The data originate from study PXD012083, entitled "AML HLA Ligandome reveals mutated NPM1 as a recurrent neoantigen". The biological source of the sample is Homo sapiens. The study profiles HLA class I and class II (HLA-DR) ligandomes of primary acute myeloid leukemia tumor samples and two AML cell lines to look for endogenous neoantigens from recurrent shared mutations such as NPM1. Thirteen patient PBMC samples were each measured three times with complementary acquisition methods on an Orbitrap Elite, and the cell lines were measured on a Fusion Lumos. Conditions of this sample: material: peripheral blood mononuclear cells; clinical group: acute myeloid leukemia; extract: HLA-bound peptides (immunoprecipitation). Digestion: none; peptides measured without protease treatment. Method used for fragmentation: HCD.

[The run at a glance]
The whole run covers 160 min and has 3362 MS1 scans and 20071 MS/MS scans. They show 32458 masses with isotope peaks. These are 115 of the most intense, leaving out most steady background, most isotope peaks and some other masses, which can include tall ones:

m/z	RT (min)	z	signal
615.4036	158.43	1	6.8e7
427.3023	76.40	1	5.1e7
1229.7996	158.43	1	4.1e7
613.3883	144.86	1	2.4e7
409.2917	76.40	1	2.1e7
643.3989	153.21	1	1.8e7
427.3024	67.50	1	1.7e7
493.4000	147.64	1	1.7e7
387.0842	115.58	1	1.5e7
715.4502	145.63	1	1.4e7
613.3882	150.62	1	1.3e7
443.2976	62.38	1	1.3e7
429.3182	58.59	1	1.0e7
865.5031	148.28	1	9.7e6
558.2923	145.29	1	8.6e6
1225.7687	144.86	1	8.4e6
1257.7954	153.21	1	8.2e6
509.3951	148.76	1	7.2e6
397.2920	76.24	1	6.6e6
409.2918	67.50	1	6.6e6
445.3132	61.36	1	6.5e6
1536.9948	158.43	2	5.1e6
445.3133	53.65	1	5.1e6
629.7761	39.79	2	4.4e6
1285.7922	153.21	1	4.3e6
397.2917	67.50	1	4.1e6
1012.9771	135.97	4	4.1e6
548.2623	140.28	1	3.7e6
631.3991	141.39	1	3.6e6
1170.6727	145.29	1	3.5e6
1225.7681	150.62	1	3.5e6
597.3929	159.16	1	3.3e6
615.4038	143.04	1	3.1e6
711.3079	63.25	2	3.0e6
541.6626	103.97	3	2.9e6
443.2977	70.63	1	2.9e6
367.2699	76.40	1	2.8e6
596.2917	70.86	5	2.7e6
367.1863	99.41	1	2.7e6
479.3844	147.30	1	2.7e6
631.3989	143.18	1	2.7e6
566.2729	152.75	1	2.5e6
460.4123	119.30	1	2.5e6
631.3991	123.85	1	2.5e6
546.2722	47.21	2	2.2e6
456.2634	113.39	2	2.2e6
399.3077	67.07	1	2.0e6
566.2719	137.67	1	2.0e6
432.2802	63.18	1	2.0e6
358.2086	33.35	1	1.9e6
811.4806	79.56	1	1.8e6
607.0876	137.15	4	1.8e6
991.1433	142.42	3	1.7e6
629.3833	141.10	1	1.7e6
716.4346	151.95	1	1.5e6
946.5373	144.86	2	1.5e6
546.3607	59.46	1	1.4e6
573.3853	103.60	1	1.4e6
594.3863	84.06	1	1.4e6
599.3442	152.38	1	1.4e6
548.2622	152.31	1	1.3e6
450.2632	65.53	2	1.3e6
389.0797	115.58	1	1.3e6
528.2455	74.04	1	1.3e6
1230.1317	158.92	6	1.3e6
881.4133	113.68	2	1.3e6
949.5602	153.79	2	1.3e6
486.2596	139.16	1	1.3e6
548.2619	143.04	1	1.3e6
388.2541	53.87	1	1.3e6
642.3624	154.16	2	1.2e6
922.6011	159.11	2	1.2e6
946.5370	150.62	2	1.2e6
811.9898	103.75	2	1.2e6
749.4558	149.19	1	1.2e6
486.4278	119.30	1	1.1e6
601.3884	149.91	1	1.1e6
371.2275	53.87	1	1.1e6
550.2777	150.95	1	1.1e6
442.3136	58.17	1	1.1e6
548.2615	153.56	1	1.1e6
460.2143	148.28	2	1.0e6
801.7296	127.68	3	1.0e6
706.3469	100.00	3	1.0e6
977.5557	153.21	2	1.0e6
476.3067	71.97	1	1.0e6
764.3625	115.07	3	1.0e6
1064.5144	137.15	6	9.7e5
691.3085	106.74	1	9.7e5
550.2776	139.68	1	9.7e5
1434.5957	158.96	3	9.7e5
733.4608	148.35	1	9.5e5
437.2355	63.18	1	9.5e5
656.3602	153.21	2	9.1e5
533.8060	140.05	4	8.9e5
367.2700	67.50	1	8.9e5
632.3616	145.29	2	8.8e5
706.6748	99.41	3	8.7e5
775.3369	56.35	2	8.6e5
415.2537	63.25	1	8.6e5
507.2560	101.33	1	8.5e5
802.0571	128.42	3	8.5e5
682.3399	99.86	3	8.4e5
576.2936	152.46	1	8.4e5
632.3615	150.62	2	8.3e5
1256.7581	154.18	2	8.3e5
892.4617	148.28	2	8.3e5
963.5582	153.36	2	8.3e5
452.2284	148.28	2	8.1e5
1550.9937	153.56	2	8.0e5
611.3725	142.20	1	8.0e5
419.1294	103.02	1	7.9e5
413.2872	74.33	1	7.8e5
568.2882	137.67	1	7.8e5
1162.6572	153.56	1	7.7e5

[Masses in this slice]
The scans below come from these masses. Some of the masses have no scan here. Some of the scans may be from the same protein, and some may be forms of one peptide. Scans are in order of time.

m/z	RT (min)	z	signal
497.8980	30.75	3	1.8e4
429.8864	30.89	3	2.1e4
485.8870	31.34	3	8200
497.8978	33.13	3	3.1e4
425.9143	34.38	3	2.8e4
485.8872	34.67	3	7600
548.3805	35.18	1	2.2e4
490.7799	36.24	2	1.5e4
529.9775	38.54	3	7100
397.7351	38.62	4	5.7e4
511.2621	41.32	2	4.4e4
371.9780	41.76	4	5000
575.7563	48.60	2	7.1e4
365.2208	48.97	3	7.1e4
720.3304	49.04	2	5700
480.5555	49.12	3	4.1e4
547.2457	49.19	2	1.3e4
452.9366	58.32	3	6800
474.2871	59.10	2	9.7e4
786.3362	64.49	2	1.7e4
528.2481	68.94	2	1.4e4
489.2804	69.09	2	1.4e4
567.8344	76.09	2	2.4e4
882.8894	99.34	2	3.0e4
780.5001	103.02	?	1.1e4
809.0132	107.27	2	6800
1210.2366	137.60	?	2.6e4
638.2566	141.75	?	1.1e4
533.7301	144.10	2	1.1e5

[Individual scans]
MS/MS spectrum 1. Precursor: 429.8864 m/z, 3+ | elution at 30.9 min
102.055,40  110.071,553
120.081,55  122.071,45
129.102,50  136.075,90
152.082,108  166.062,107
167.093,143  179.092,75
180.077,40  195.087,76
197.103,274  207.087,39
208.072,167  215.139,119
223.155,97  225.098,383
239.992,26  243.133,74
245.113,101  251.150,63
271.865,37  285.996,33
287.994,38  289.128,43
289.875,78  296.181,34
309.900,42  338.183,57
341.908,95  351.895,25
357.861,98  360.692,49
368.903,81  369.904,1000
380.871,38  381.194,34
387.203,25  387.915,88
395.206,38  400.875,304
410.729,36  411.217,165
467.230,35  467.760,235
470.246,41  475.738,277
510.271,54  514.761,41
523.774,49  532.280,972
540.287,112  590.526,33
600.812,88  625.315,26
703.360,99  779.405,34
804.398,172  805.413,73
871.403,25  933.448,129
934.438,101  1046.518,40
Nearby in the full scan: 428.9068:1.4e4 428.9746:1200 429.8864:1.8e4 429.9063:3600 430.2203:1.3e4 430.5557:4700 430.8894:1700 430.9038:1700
Ions assigned:
mz,ion
245.113,y2
360.692,y5^2
411.217,y6^2
475.738,y7^2
532.280,y8^2
600.812,y9^2
400.875,y9^3
225.098,b2
338.183,b3
467.230,b4
540.287,y4-NH3
703.360,y5-NH3
804.398,y6-NH3
933.448,y7-NH3
1046.518,y8-NH3
207.087,b2-H2O
197.103,a2
215.139,int(LE-CO)
223.155,int(HL-CO)
243.133,int(LE)
251.150,int(HL)
102.055,immonium E
110.071,immonium H
136.075,immonium Y
ID: SHLETYRRPE
Confidence: 99%

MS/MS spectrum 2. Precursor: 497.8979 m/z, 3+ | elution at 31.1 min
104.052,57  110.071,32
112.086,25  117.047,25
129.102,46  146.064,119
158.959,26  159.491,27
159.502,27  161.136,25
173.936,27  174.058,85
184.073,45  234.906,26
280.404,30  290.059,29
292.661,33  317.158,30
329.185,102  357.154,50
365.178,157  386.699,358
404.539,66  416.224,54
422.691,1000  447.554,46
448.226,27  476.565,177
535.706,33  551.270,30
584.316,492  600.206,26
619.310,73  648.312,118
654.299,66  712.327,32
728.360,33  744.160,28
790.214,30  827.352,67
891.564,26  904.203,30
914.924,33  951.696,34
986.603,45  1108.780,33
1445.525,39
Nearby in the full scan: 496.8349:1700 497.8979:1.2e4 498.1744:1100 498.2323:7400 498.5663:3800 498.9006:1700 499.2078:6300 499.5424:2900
Ions assigned:
mz,ion
551.270,y5
648.312,y6
174.058,b1
365.178,b5^2
422.691,b6^2
416.224,y4-CH4SO
584.316,y6-CH4SO
712.327,b5-NH3
827.352,b6-NH3
146.064,a1
476.565,p-CH4SO^3
104.052,immonium M
112.086,immonium R-NH3
ID: [Acetyl]-MQRRDDPAARM[Oxidation]S
Confidence: 90%

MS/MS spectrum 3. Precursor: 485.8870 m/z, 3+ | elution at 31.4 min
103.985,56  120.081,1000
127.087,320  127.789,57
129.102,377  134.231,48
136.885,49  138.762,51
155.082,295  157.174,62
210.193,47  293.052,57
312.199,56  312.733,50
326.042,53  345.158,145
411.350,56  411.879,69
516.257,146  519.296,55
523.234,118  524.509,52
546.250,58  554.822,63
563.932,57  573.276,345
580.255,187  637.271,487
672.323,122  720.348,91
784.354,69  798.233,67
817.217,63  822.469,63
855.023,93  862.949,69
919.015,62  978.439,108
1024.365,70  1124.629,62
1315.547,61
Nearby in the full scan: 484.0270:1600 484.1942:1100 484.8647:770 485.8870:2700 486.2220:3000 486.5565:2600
Ions assigned:
mz,ion
523.234,y4
580.255,y5
637.271,y6
784.354,y7
155.082,b2
672.323,b7
516.257,y5-CH4SO
573.276,y6-CH4SO
720.348,y7-CH4SO
127.087,a2
120.081,immonium F
ID: GPMKSGNFGGSRNM[Oxidation]
Confidence: 90%

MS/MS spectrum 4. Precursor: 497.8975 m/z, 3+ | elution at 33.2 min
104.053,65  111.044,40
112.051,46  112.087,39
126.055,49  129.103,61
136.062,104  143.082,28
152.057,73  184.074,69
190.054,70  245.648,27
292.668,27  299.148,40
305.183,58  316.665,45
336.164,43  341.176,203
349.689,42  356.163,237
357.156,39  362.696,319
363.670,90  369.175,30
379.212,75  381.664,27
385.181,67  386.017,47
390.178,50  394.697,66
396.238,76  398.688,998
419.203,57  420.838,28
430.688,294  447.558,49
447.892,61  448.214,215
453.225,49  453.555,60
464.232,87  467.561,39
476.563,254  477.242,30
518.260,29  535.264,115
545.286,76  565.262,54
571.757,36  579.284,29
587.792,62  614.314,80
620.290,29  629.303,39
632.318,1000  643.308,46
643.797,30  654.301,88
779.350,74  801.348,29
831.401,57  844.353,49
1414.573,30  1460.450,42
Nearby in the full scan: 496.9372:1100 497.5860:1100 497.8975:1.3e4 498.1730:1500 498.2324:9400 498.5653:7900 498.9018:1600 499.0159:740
Ions assigned:
mz,ion
464.232,y4
535.264,y5
632.318,y6
316.665,y6^2
587.792,y10^2
190.054,b1
430.688,b6^2
614.314,y6-H2O
844.353,y8-H2O
579.284,y10-NH3^2
643.308,y11-NH3^2
476.563,p-CH4SO^3
396.238,int(PAAR)
104.053,immonium M
112.087,immonium R-NH3
ID: [Acetyl]-M[Oxidation]QRRDDPAARMS
Confidence: 90%

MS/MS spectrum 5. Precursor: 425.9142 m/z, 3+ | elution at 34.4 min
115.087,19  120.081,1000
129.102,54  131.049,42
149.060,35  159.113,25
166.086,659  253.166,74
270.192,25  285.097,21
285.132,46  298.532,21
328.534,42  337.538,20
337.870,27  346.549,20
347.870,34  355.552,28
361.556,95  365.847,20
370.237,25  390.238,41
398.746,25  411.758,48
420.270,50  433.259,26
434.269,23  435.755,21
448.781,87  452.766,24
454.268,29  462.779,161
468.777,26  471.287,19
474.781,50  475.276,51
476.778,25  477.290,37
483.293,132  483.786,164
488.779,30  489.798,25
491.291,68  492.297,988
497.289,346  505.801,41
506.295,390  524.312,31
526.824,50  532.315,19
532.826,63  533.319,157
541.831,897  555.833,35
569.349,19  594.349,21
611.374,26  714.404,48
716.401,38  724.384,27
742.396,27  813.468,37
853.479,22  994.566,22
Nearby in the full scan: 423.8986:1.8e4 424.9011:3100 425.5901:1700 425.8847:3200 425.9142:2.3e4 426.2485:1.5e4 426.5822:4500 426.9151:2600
Ions assigned:
mz,ion
166.086,y1
270.192,b2
611.374,b5
370.237,b6^2
398.746,b7^2
434.269,b8^2
462.779,b9^2
506.295,b10^2
555.833,b11^2
253.166,b2-NH3
594.349,b5-NH3
390.238,b7-NH3^2
454.268,b9-NH3^2
994.566,b10-NH3
497.289,b10-H2O^2
120.081,immonium F
ID: IRGQRKGAGSVF
Confidence: 99%

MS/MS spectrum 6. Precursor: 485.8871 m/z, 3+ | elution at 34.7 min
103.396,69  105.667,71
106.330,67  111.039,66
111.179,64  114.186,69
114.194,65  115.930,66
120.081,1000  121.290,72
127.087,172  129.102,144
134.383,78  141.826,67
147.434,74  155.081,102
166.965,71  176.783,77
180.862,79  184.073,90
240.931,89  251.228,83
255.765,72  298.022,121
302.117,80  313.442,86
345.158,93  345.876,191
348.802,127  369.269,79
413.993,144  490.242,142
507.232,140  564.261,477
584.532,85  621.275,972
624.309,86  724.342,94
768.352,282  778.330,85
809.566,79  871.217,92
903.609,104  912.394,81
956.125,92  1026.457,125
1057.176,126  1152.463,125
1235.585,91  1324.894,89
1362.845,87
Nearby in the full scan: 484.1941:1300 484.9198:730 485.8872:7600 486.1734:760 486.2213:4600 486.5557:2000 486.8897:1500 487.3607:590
Ions assigned:
mz,ion
507.232,y4
564.261,y5
621.275,y6
768.352,y7
1026.457,y10
155.081,b2
302.117,b3
624.309,b7-CH4SO
127.087,a2
120.081,immonium F
ID: GPM[Oxidation]KSGNFGGSRNM
Confidence: 99%

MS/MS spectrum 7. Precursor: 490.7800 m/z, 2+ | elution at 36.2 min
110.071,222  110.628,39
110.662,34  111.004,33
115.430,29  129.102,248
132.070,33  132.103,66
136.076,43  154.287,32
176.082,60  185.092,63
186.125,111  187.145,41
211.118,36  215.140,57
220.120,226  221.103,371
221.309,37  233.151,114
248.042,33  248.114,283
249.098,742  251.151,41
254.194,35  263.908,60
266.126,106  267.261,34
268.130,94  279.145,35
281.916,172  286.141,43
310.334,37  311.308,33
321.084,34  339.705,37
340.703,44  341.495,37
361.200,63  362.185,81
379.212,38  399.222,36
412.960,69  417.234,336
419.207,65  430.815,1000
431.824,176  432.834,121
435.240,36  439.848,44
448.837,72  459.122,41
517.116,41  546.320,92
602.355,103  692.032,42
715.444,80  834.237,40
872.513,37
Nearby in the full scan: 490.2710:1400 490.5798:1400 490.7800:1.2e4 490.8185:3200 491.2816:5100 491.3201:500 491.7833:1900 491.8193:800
Ions assigned:
mz,ion
132.103,y1
233.151,y2
417.234,y4
602.355,y6
715.444,y7
266.126,b2
379.212,b3
215.140,y2-H2O
399.222,y4-H2O
248.114,b2-H2O
249.098,b2-NH3
361.200,b3-H2O
362.185,b3-NH3
419.207,b4-NH3
546.320,b5-H2O
268.130,int(PST-H2O)
286.141,int(PST)
110.071,immonium H
ID: QHIGKPSTI
Confidence: 99%

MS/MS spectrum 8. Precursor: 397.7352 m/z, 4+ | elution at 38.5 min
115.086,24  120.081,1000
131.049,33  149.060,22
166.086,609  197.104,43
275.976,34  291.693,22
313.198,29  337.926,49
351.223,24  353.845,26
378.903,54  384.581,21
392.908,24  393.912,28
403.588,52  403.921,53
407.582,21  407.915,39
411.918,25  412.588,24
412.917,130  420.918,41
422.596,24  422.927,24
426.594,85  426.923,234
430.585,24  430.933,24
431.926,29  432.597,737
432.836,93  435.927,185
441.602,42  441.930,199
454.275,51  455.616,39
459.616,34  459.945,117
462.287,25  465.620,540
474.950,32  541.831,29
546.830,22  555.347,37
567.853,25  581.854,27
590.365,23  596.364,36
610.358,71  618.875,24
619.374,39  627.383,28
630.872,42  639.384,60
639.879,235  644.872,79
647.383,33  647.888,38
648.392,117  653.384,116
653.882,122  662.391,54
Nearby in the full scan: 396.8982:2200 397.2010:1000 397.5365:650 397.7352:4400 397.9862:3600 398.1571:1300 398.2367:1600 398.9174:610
Compared with scan 5, the neutral mass is about 312.19 Da heavier. Shared peaks include scan 5's y1. Shifted by that mass, divided by the ion's charge: that scan's b8^2 to 590.365 (b11^2 here), b9^2 to 618.875 (b12^2 here), b10^2 to 662.391 (b13^2 here).
Ions assigned:
mz,ion
166.086,y1
313.198,b3
291.693,b5^2
462.287,b8^2
351.223,b9^3
590.365,b11^2
393.912,b11^3
618.875,b12^2
412.917,b12^3
662.391,b13^2
441.930,b13^3
474.950,b14^3
197.104,b2-NH3
581.854,b11-NH3^2
610.358,b12-NH3^2
653.384,b13-H2O^2
653.882,b13-NH3^2
120.081,immonium F
ID: GRVIRGQRKGAGSVF
Confidence: 99%

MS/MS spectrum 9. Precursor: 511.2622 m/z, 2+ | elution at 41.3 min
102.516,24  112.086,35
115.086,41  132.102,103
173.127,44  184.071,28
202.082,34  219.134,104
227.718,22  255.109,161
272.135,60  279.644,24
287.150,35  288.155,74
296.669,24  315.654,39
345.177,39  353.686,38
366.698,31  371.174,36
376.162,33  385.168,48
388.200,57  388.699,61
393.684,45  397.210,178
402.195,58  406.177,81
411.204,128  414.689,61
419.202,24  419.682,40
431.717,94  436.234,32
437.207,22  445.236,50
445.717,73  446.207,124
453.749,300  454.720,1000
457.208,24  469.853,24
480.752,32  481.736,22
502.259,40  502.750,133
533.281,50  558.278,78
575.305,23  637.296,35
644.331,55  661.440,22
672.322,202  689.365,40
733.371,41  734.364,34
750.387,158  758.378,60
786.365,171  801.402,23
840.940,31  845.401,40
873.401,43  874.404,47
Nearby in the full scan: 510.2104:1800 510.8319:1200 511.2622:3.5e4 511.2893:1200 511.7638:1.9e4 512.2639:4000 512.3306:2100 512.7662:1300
Ions assigned:
mz,ion
132.102,y1
219.134,y2
750.387,y6
453.749,y7^2
272.135,b2
419.202,b3
575.305,b4
288.155,b4^2
345.177,b5^2
402.195,b6^2
445.717,b7^2
733.371,y6-NH3
366.698,y6-H2O^2
445.236,y7-NH3^2
255.109,b2-NH3
558.278,b4-NH3
279.644,b4-NH3^2
672.322,b5-NH3
786.365,b6-NH3
393.684,b6-NH3^2
873.401,b7-NH3
437.207,b7-NH3^2
502.259,p-H2O^2
502.750,p-NH3^2
184.071,int(NS-H2O)
202.082,int(NS)
112.086,immonium R-NH3
874.404,b7-NH3+i
ID: DRFRNNSL
Confidence: 99%

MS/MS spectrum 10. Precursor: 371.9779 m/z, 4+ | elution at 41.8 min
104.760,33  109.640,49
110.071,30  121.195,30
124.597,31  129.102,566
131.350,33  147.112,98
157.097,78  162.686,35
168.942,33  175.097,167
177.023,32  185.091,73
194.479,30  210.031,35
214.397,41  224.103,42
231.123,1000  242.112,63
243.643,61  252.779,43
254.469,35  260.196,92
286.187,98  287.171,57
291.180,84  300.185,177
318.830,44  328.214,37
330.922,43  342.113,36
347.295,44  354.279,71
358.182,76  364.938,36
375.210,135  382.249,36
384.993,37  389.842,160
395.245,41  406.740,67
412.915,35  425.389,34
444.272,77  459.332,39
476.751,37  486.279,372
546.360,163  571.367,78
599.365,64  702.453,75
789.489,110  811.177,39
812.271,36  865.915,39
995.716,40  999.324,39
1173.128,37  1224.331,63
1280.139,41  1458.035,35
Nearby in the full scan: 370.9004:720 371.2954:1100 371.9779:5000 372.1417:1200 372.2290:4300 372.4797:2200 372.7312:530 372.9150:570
Ions assigned:
mz,ion
147.112,y1
260.196,y2
459.332,y4
546.360,y5
702.453,y7
789.489,y8
395.245,y8^2
358.182,b4
486.279,b5
243.643,b5^2
599.365,b6
300.185,b6^2
129.102,y1-H2O
291.180,b6-H2O^2
571.367,a6
224.103,int(PSG-H2O)
242.112,int(PSG)
287.171,int(SAK)
ID: GRSGKLPSGVSAKLK
Confidence: 99%

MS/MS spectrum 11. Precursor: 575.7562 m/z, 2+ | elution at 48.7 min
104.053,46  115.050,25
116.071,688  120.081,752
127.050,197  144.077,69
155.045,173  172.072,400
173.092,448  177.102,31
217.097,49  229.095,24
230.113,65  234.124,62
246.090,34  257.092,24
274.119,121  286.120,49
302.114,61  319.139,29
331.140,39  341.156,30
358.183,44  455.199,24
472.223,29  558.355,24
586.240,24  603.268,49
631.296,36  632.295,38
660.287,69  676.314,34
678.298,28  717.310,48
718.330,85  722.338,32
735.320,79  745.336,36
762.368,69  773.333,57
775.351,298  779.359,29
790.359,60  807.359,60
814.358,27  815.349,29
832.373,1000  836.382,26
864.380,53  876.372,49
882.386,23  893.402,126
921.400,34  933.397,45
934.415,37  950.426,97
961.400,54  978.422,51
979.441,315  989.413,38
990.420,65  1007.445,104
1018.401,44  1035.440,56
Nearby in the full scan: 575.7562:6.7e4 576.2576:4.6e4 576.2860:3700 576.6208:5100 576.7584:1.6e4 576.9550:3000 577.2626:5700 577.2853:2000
Ions assigned:
mz,ion
116.071,y1
173.092,y2
230.113,y3
631.296,y6
718.330,y7
775.351,y8
832.373,y9
979.441,y10
172.072,b2
319.139,b3
676.314,b7
790.359,b8
921.400,b9
978.422,b10
1035.440,b11
814.358,y9-H2O
815.349,y9-NH3
155.045,b2-NH3
302.114,b3-NH3
773.333,b8-NH3
961.400,b10-NH3
144.077,a2
762.368,a8
893.402,a9
950.426,a10
1007.445,a11
115.050,int(GG)
246.090,int(NM)
358.183,int(SRN)
104.053,immonium M
120.081,immonium F
ID: GNFGGSRNMGGP
Confidence: 99%

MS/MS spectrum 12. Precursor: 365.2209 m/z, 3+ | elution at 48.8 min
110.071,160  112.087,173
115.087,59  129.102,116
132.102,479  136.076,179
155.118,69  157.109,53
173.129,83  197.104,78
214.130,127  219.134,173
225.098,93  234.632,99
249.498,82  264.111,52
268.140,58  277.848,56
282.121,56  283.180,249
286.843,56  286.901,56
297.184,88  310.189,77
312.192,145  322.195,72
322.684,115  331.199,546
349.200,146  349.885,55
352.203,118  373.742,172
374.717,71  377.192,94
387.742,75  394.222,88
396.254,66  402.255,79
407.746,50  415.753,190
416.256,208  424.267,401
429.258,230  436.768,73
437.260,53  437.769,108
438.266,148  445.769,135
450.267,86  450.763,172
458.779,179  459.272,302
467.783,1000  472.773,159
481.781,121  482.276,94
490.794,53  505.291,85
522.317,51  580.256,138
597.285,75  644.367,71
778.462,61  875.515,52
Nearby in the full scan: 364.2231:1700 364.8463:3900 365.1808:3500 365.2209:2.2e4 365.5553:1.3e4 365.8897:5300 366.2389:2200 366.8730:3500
Ions assigned:
mz,ion
132.102,y1
219.134,y2
214.130,b2
377.192,b3
505.291,b4
331.199,b5^2
387.742,b6^2
875.515,b7
438.266,b7^2
481.781,b8^2
197.104,b2-NH3
644.367,b5-NH3
322.195,b5-H2O^2
322.684,b5-NH3^2
429.258,b7-H2O^2
472.773,b8-H2O^2
349.200,a3
112.087,immonium R-NH3
136.076,immonium Y
ID: RGYKRLTSL
Confidence: 99%

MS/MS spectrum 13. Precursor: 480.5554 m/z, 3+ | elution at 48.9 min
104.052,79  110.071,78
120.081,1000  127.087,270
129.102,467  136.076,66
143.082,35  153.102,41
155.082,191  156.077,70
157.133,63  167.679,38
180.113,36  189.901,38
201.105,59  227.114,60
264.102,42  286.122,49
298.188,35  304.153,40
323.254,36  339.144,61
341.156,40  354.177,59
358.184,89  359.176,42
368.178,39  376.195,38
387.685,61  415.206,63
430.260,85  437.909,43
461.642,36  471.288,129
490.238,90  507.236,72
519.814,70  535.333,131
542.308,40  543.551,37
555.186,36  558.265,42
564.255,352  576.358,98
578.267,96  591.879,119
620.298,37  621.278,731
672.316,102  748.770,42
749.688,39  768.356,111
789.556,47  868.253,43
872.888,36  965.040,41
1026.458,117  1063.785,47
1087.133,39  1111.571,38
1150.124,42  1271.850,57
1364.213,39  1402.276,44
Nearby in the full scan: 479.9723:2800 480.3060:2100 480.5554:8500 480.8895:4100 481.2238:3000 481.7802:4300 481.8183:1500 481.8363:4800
Against scan 3, this peptide measures about 15.99 Da lighter. Shared peaks include that scan's b2 and b7. Moved by the same mass: scan 3's y4 to 507.236, y5 to 564.255, y6 to 621.278, y7 to 768.356.
Ions assigned:
mz,ion
264.102,y2
507.236,y4
564.255,y5
621.278,y6
768.356,y7
1026.458,y10
155.082,b2
286.122,b3
558.265,b6
672.316,b7
127.087,a2
358.184,int(SRN)
415.206,int(GSRN)
104.052,immonium M
120.081,immonium F
ID: GPMKSGNFGGSRNM
Confidence: 99%

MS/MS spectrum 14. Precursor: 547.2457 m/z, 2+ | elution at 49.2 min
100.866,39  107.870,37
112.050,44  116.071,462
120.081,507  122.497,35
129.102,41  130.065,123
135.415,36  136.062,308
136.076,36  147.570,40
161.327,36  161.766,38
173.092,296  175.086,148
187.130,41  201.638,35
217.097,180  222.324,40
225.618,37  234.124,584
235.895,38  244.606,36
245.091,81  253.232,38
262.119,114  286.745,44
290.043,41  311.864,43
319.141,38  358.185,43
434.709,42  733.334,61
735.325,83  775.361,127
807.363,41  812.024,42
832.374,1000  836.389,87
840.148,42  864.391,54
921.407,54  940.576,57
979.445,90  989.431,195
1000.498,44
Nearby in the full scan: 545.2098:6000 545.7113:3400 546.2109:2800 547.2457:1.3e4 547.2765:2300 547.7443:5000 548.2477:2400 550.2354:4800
Against scan 11, this peptide measures about 57.02 Da lighter. Recurring here: that scan's y1, y2, y8, y9 and y10. Moved by the same mass: scan 11's b3 to 262.119 (b2 here), b8 to 733.334 (b7 here), b9 to 864.391 (b8 here), b10 to 921.407 (b9 here).
Ions assigned:
mz,ion
116.071,y1
173.092,y2
775.361,y8
832.374,y9
979.445,y10
262.119,b2
319.141,b3
733.334,b7
864.391,b8
921.407,b9
245.091,b2-NH3
234.124,a2
836.389,a8
358.185,int(SRN)
120.081,immonium F
ID: NFGGSRNMGGP
Confidence: 99%

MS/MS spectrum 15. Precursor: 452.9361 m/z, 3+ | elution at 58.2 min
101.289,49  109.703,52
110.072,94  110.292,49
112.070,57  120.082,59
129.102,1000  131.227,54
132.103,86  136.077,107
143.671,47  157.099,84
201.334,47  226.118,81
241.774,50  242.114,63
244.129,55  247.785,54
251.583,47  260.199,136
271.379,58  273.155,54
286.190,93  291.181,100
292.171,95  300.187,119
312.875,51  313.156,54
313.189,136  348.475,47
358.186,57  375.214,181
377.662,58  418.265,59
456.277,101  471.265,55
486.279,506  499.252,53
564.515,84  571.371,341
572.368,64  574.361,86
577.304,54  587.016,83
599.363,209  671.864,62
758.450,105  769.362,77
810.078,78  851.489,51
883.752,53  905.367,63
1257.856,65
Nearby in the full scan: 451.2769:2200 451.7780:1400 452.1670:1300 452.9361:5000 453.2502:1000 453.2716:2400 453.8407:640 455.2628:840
Relative to scan 10, this peptide measures about 128.10 Da lighter. Shared peaks include that scan's b4, b5, b6 and b6^2. Moved by the same mass: that scan's y2 to 132.103 (y1 here), y5 to 418.265 (y4 here), y7 to 574.361 (y6 here).
Ions assigned:
mz,ion
132.103,y1
260.199,y2
418.265,y4
574.361,y6
758.450,y8
358.186,b4
486.279,b5
599.363,b6
300.187,b6^2
291.181,b6-H2O^2
571.371,a6
242.114,int(PSG)
244.129,int(SGV)
499.252,int(PSGVSA)
ID: GRSGKLPSGVSAKL
Confidence: 99%

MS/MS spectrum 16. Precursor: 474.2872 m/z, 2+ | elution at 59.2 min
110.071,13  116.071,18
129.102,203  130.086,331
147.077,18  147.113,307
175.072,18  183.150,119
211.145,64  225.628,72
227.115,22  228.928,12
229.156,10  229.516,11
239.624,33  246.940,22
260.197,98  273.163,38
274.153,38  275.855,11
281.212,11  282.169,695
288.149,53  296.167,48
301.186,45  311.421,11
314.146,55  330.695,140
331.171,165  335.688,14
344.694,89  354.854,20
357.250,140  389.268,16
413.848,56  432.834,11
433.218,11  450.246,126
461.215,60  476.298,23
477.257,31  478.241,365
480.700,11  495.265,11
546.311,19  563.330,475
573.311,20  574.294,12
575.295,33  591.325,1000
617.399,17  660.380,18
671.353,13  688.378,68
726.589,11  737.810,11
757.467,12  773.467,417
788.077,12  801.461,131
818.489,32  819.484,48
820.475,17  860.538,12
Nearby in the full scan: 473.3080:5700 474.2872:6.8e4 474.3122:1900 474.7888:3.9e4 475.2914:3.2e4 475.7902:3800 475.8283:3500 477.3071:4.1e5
Ions assigned:
mz,ion
147.113,y1
260.197,y2
357.250,y3
617.399,y5
860.538,y7
175.072,b2
331.171,b3
478.241,b4
239.624,b4^2
591.325,b5
296.167,b5^2
688.378,b6
344.694,b6^2
801.461,b7
129.102,y1-H2O
130.086,y1-NH3
314.146,b3-NH3
461.215,b4-NH3
573.311,b5-H2O
574.294,b5-NH3
671.353,b6-NH3
335.688,b6-H2O^2
147.077,a2
450.246,a4
563.330,a5
660.380,a6
773.467,a7
183.150,int(IP-CO)
211.145,int(IP)
ID: SSRFIPLK
Confidence: 99%

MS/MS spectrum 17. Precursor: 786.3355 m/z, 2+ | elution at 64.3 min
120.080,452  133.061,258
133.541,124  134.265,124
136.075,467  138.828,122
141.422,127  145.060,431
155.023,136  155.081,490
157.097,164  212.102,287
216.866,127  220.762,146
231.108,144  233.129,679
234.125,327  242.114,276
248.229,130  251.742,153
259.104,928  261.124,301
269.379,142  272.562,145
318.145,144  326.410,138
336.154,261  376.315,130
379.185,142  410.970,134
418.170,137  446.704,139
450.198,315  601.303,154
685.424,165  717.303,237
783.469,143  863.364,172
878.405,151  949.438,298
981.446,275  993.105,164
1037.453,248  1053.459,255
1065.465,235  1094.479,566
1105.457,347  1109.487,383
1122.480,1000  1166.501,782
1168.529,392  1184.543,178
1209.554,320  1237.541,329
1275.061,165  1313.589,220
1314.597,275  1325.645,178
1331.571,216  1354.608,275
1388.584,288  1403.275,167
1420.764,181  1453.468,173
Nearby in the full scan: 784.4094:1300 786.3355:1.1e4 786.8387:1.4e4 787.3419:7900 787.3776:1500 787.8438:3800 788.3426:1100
Ions assigned:
mz,ion
133.061,y2
450.198,y5
1109.487,y12
1166.501,y13
1313.589,y14
145.060,b2
259.104,b3
1065.465,b11
1122.480,b12
1105.457,b12-NH3
231.108,a3
1094.479,a12
212.102,int(GGP)
318.145,int(GPY)
120.080,immonium F
136.075,immonium Y
1314.597,y14+i
ID: SGNFGGSRNMGGPYGGG
Confidence: 90%

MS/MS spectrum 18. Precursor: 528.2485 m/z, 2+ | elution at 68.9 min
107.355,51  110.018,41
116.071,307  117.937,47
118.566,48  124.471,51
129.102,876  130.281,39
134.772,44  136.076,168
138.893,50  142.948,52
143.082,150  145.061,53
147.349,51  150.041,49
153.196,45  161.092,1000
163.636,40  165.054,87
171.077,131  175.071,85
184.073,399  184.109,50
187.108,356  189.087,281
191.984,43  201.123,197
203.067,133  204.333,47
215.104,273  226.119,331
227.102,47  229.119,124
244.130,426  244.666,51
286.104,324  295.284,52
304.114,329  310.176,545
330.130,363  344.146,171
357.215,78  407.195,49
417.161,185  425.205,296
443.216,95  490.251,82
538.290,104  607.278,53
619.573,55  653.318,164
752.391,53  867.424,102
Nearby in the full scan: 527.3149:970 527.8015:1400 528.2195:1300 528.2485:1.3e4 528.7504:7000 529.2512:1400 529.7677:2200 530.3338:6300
Ions assigned:
mz,ion
310.176,y2
425.205,y3
538.290,y4
653.318,y5
752.391,y6
867.424,y7
189.087,b2
304.114,b3
407.195,y3-H2O
171.077,b2-H2O
286.104,b3-H2O
161.092,a2
330.130,int(DVD)
344.146,int(DLD)
357.215,int(LDK)
417.161,int(SDVD)
443.216,int(DVDL)
136.076,immonium Y
ID: TSDVDLDKY
Confidence: 99%

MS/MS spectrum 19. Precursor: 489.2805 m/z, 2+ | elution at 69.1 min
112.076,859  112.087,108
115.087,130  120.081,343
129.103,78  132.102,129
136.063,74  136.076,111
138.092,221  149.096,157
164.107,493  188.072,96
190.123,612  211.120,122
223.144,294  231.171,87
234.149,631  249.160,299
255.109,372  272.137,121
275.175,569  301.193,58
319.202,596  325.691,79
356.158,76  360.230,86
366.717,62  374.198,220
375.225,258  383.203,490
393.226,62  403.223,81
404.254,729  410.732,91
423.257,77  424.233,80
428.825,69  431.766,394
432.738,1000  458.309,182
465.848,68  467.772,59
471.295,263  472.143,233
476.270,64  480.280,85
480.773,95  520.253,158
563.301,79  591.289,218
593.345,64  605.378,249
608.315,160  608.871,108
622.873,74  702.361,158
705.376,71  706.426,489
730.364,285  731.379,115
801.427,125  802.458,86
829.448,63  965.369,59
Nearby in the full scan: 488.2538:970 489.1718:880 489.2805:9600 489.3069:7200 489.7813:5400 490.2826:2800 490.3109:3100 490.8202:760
Ions assigned:
mz,ion
132.102,y1
231.171,y2
458.309,y4
605.378,y5
706.426,y6
431.766,y7^2
272.137,b2
520.253,b4
591.289,b5
374.198,b6^2
423.257,y7-NH3^2
255.109,b2-NH3
356.158,b3-NH3
730.364,b6-NH3
480.280,p-H2O^2
480.773,p-NH3^2
112.087,immonium R-NH3
120.081,immonium F
ID: DRTFARVI
Confidence: 99%

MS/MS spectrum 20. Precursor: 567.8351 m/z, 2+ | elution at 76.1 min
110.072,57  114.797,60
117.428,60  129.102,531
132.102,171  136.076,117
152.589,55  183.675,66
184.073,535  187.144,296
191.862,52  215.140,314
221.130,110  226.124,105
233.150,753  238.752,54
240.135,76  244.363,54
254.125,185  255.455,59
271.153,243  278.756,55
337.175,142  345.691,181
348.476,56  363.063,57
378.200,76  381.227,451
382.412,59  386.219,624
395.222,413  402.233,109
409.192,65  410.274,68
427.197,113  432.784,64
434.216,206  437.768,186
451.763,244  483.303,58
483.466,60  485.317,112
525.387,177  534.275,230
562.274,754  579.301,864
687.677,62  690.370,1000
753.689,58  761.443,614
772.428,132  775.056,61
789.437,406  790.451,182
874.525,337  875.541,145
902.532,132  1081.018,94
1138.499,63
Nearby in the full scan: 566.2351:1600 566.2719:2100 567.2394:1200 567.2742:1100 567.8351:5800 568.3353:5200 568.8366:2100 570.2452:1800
Ions assigned:
mz,ion
132.102,y1
233.150,y2
271.153,b2
434.216,b3
562.274,b4
690.370,b5
345.691,b5^2
789.437,b6
395.222,b6^2
902.532,b7
451.763,b7^2
215.140,y2-H2O
254.125,b2-NH3
337.175,b5-NH3^2
386.219,b6-H2O^2
761.443,a6
874.525,a7
136.076,immonium Y
ID: NRYQKVLTL
Confidence: 99%

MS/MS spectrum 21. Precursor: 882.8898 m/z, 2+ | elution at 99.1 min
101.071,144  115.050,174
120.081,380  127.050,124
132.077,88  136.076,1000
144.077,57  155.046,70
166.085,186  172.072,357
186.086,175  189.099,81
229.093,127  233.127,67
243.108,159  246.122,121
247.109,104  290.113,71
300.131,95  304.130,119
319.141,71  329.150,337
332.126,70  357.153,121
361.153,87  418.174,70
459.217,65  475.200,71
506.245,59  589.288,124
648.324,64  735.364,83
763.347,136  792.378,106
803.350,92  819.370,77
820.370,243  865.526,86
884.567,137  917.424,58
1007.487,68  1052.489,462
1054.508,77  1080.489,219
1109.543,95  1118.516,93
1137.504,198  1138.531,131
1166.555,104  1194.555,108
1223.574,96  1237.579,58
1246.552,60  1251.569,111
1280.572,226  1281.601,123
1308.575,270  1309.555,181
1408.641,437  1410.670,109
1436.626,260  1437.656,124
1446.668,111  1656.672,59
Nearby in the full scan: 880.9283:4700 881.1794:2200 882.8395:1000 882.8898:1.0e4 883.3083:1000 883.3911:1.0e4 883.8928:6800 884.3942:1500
Ions assigned:
mz,ion
166.085,y1
329.150,y2
172.072,b2
319.141,b3
589.288,b6
763.347,b8
820.370,b9
917.424,b10
459.217,b10^2
1080.489,b11
1137.504,b12
1251.569,b14
1308.575,b15
1436.626,b16
155.046,b2-NH3
803.350,b9-NH3
144.077,a2
792.378,a9
1052.489,a11
1280.572,a15
1408.641,a16
115.050,int(GG)
186.086,int(GQ)
229.093,int(GGGG)
243.108,int(GGQ)
300.131,int(GGGQ)
101.071,immonium Q
120.081,immonium F
136.076,immonium Y
ID: GNFGGRSSGPYGGGGQYF
Confidence: 99%

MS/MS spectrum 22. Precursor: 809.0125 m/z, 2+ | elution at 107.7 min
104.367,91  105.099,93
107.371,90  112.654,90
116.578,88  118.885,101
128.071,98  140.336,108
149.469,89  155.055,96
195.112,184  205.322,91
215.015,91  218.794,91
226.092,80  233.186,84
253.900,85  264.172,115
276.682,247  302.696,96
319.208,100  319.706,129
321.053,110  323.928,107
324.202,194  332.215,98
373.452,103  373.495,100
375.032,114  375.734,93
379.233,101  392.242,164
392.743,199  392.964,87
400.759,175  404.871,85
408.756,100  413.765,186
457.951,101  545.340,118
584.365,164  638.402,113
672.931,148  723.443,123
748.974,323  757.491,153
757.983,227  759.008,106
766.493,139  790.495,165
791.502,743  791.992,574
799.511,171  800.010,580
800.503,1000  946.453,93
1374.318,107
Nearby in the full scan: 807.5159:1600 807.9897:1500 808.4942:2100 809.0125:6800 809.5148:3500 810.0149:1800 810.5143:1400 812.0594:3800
Ions assigned: none made
ID: no reliable match

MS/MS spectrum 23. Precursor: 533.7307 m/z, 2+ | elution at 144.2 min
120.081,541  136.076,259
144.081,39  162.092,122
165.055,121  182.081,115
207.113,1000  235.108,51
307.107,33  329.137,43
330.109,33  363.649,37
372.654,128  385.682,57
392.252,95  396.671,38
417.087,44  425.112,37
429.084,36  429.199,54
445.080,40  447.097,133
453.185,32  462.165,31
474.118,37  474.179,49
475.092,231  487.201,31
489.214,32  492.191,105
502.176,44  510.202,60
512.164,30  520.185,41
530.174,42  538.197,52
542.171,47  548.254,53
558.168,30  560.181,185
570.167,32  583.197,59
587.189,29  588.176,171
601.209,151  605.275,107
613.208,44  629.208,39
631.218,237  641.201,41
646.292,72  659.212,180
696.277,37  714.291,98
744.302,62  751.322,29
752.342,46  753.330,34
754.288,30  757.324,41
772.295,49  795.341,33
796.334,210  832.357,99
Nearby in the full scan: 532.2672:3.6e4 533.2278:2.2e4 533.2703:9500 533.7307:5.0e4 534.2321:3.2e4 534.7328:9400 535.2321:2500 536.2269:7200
Ions assigned:
mz,ion
182.081,y1
832.357,y6
235.108,b2
772.295,b6
754.288,b6-H2O
207.113,a2
744.302,a6
538.197,int(YNEM)
120.081,immonium F
136.076,immonium Y
ID: SFYNEMIY
Confidence: 85%
Close rivals: something unlisted, 15%

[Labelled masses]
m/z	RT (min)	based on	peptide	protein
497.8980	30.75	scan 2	[Acetyl]-MQRRDDPAARM[Oxidation]S	KHDRBS1
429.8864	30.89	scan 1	SHLETYRRPE	COX8A
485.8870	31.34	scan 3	GPMKSGNFGGSRNM[Oxidation]	HNRNPA2B1
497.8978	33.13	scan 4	[Acetyl]-M[Oxidation]QRRDDPAARMS	KHDRBS1
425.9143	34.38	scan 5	IRGQRKGAGSVF	RPL8
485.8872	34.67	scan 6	GPM[Oxidation]KSGNFGGSRNM	HNRNPA2B1
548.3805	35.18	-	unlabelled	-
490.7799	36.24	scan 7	QHIGKPSTI	RPL8
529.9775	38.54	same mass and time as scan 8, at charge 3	GRVIRGQRKGAGSVF	RPL8
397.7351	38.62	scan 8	GRVIRGQRKGAGSVF	RPL8
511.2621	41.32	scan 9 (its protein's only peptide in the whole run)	DRFRNNSL	SAMSN1 (rests on one peptide)
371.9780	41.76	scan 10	GRSGKLPSGVSAKLK	RRP12
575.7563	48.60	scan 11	GNFGGSRNMGGP	HNRNPA2B1
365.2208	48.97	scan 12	RGYKRLTSL	ZEB2
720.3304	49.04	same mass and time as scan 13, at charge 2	GPMKSGNFGGSRNM	HNRNPA2B1
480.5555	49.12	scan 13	GPMKSGNFGGSRNM	HNRNPA2B1
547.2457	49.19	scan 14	NFGGSRNMGGP	HNRNPA2B1
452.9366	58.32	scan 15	GRSGKLPSGVSAKL	RRP12
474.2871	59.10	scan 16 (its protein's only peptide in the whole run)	SSRFIPLK	RPS15 (rests on one peptide)
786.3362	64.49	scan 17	SGNFGGSRNMGGPYGGG	HNRNPA2B1
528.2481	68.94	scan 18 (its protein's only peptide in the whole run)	TSDVDLDKY	SPSB3 (rests on one peptide)
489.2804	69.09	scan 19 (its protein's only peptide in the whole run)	DRTFARVI	SMC1A (rests on one peptide)
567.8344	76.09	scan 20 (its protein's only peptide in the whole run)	NRYQKVLTL	CSF1R (rests on one peptide)
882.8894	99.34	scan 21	GNFGGRSSGPYGGGGQYF	HNRNPA1 (or a close relative)
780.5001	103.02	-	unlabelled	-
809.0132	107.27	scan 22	unlabelled	-
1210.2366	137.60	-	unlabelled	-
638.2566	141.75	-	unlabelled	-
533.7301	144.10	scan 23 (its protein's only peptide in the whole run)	SFYNEMIY	KCNG3 (rests on one peptide)

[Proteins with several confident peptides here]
- Scans 3, 6, 11, 13, 14 and 17: 4 peptides of Heterogeneous nuclear ribonucleoproteins A2/B1 (HNRNPA2B1, P22626). These scans cover residues 314-334 of its 353 residues.
- Scans 5, 7 and 8: 3 peptides of Large ribosomal subunit protein uL2 (RPL8, P62917). These scans cover residues 2-16 and 217-225 of its 257 residues.
- Scans 10 and 15: 2 peptides of RRP12-like protein (RRP12, Q5JTH9). These scans cover residues 2-16 of its 1297 residues.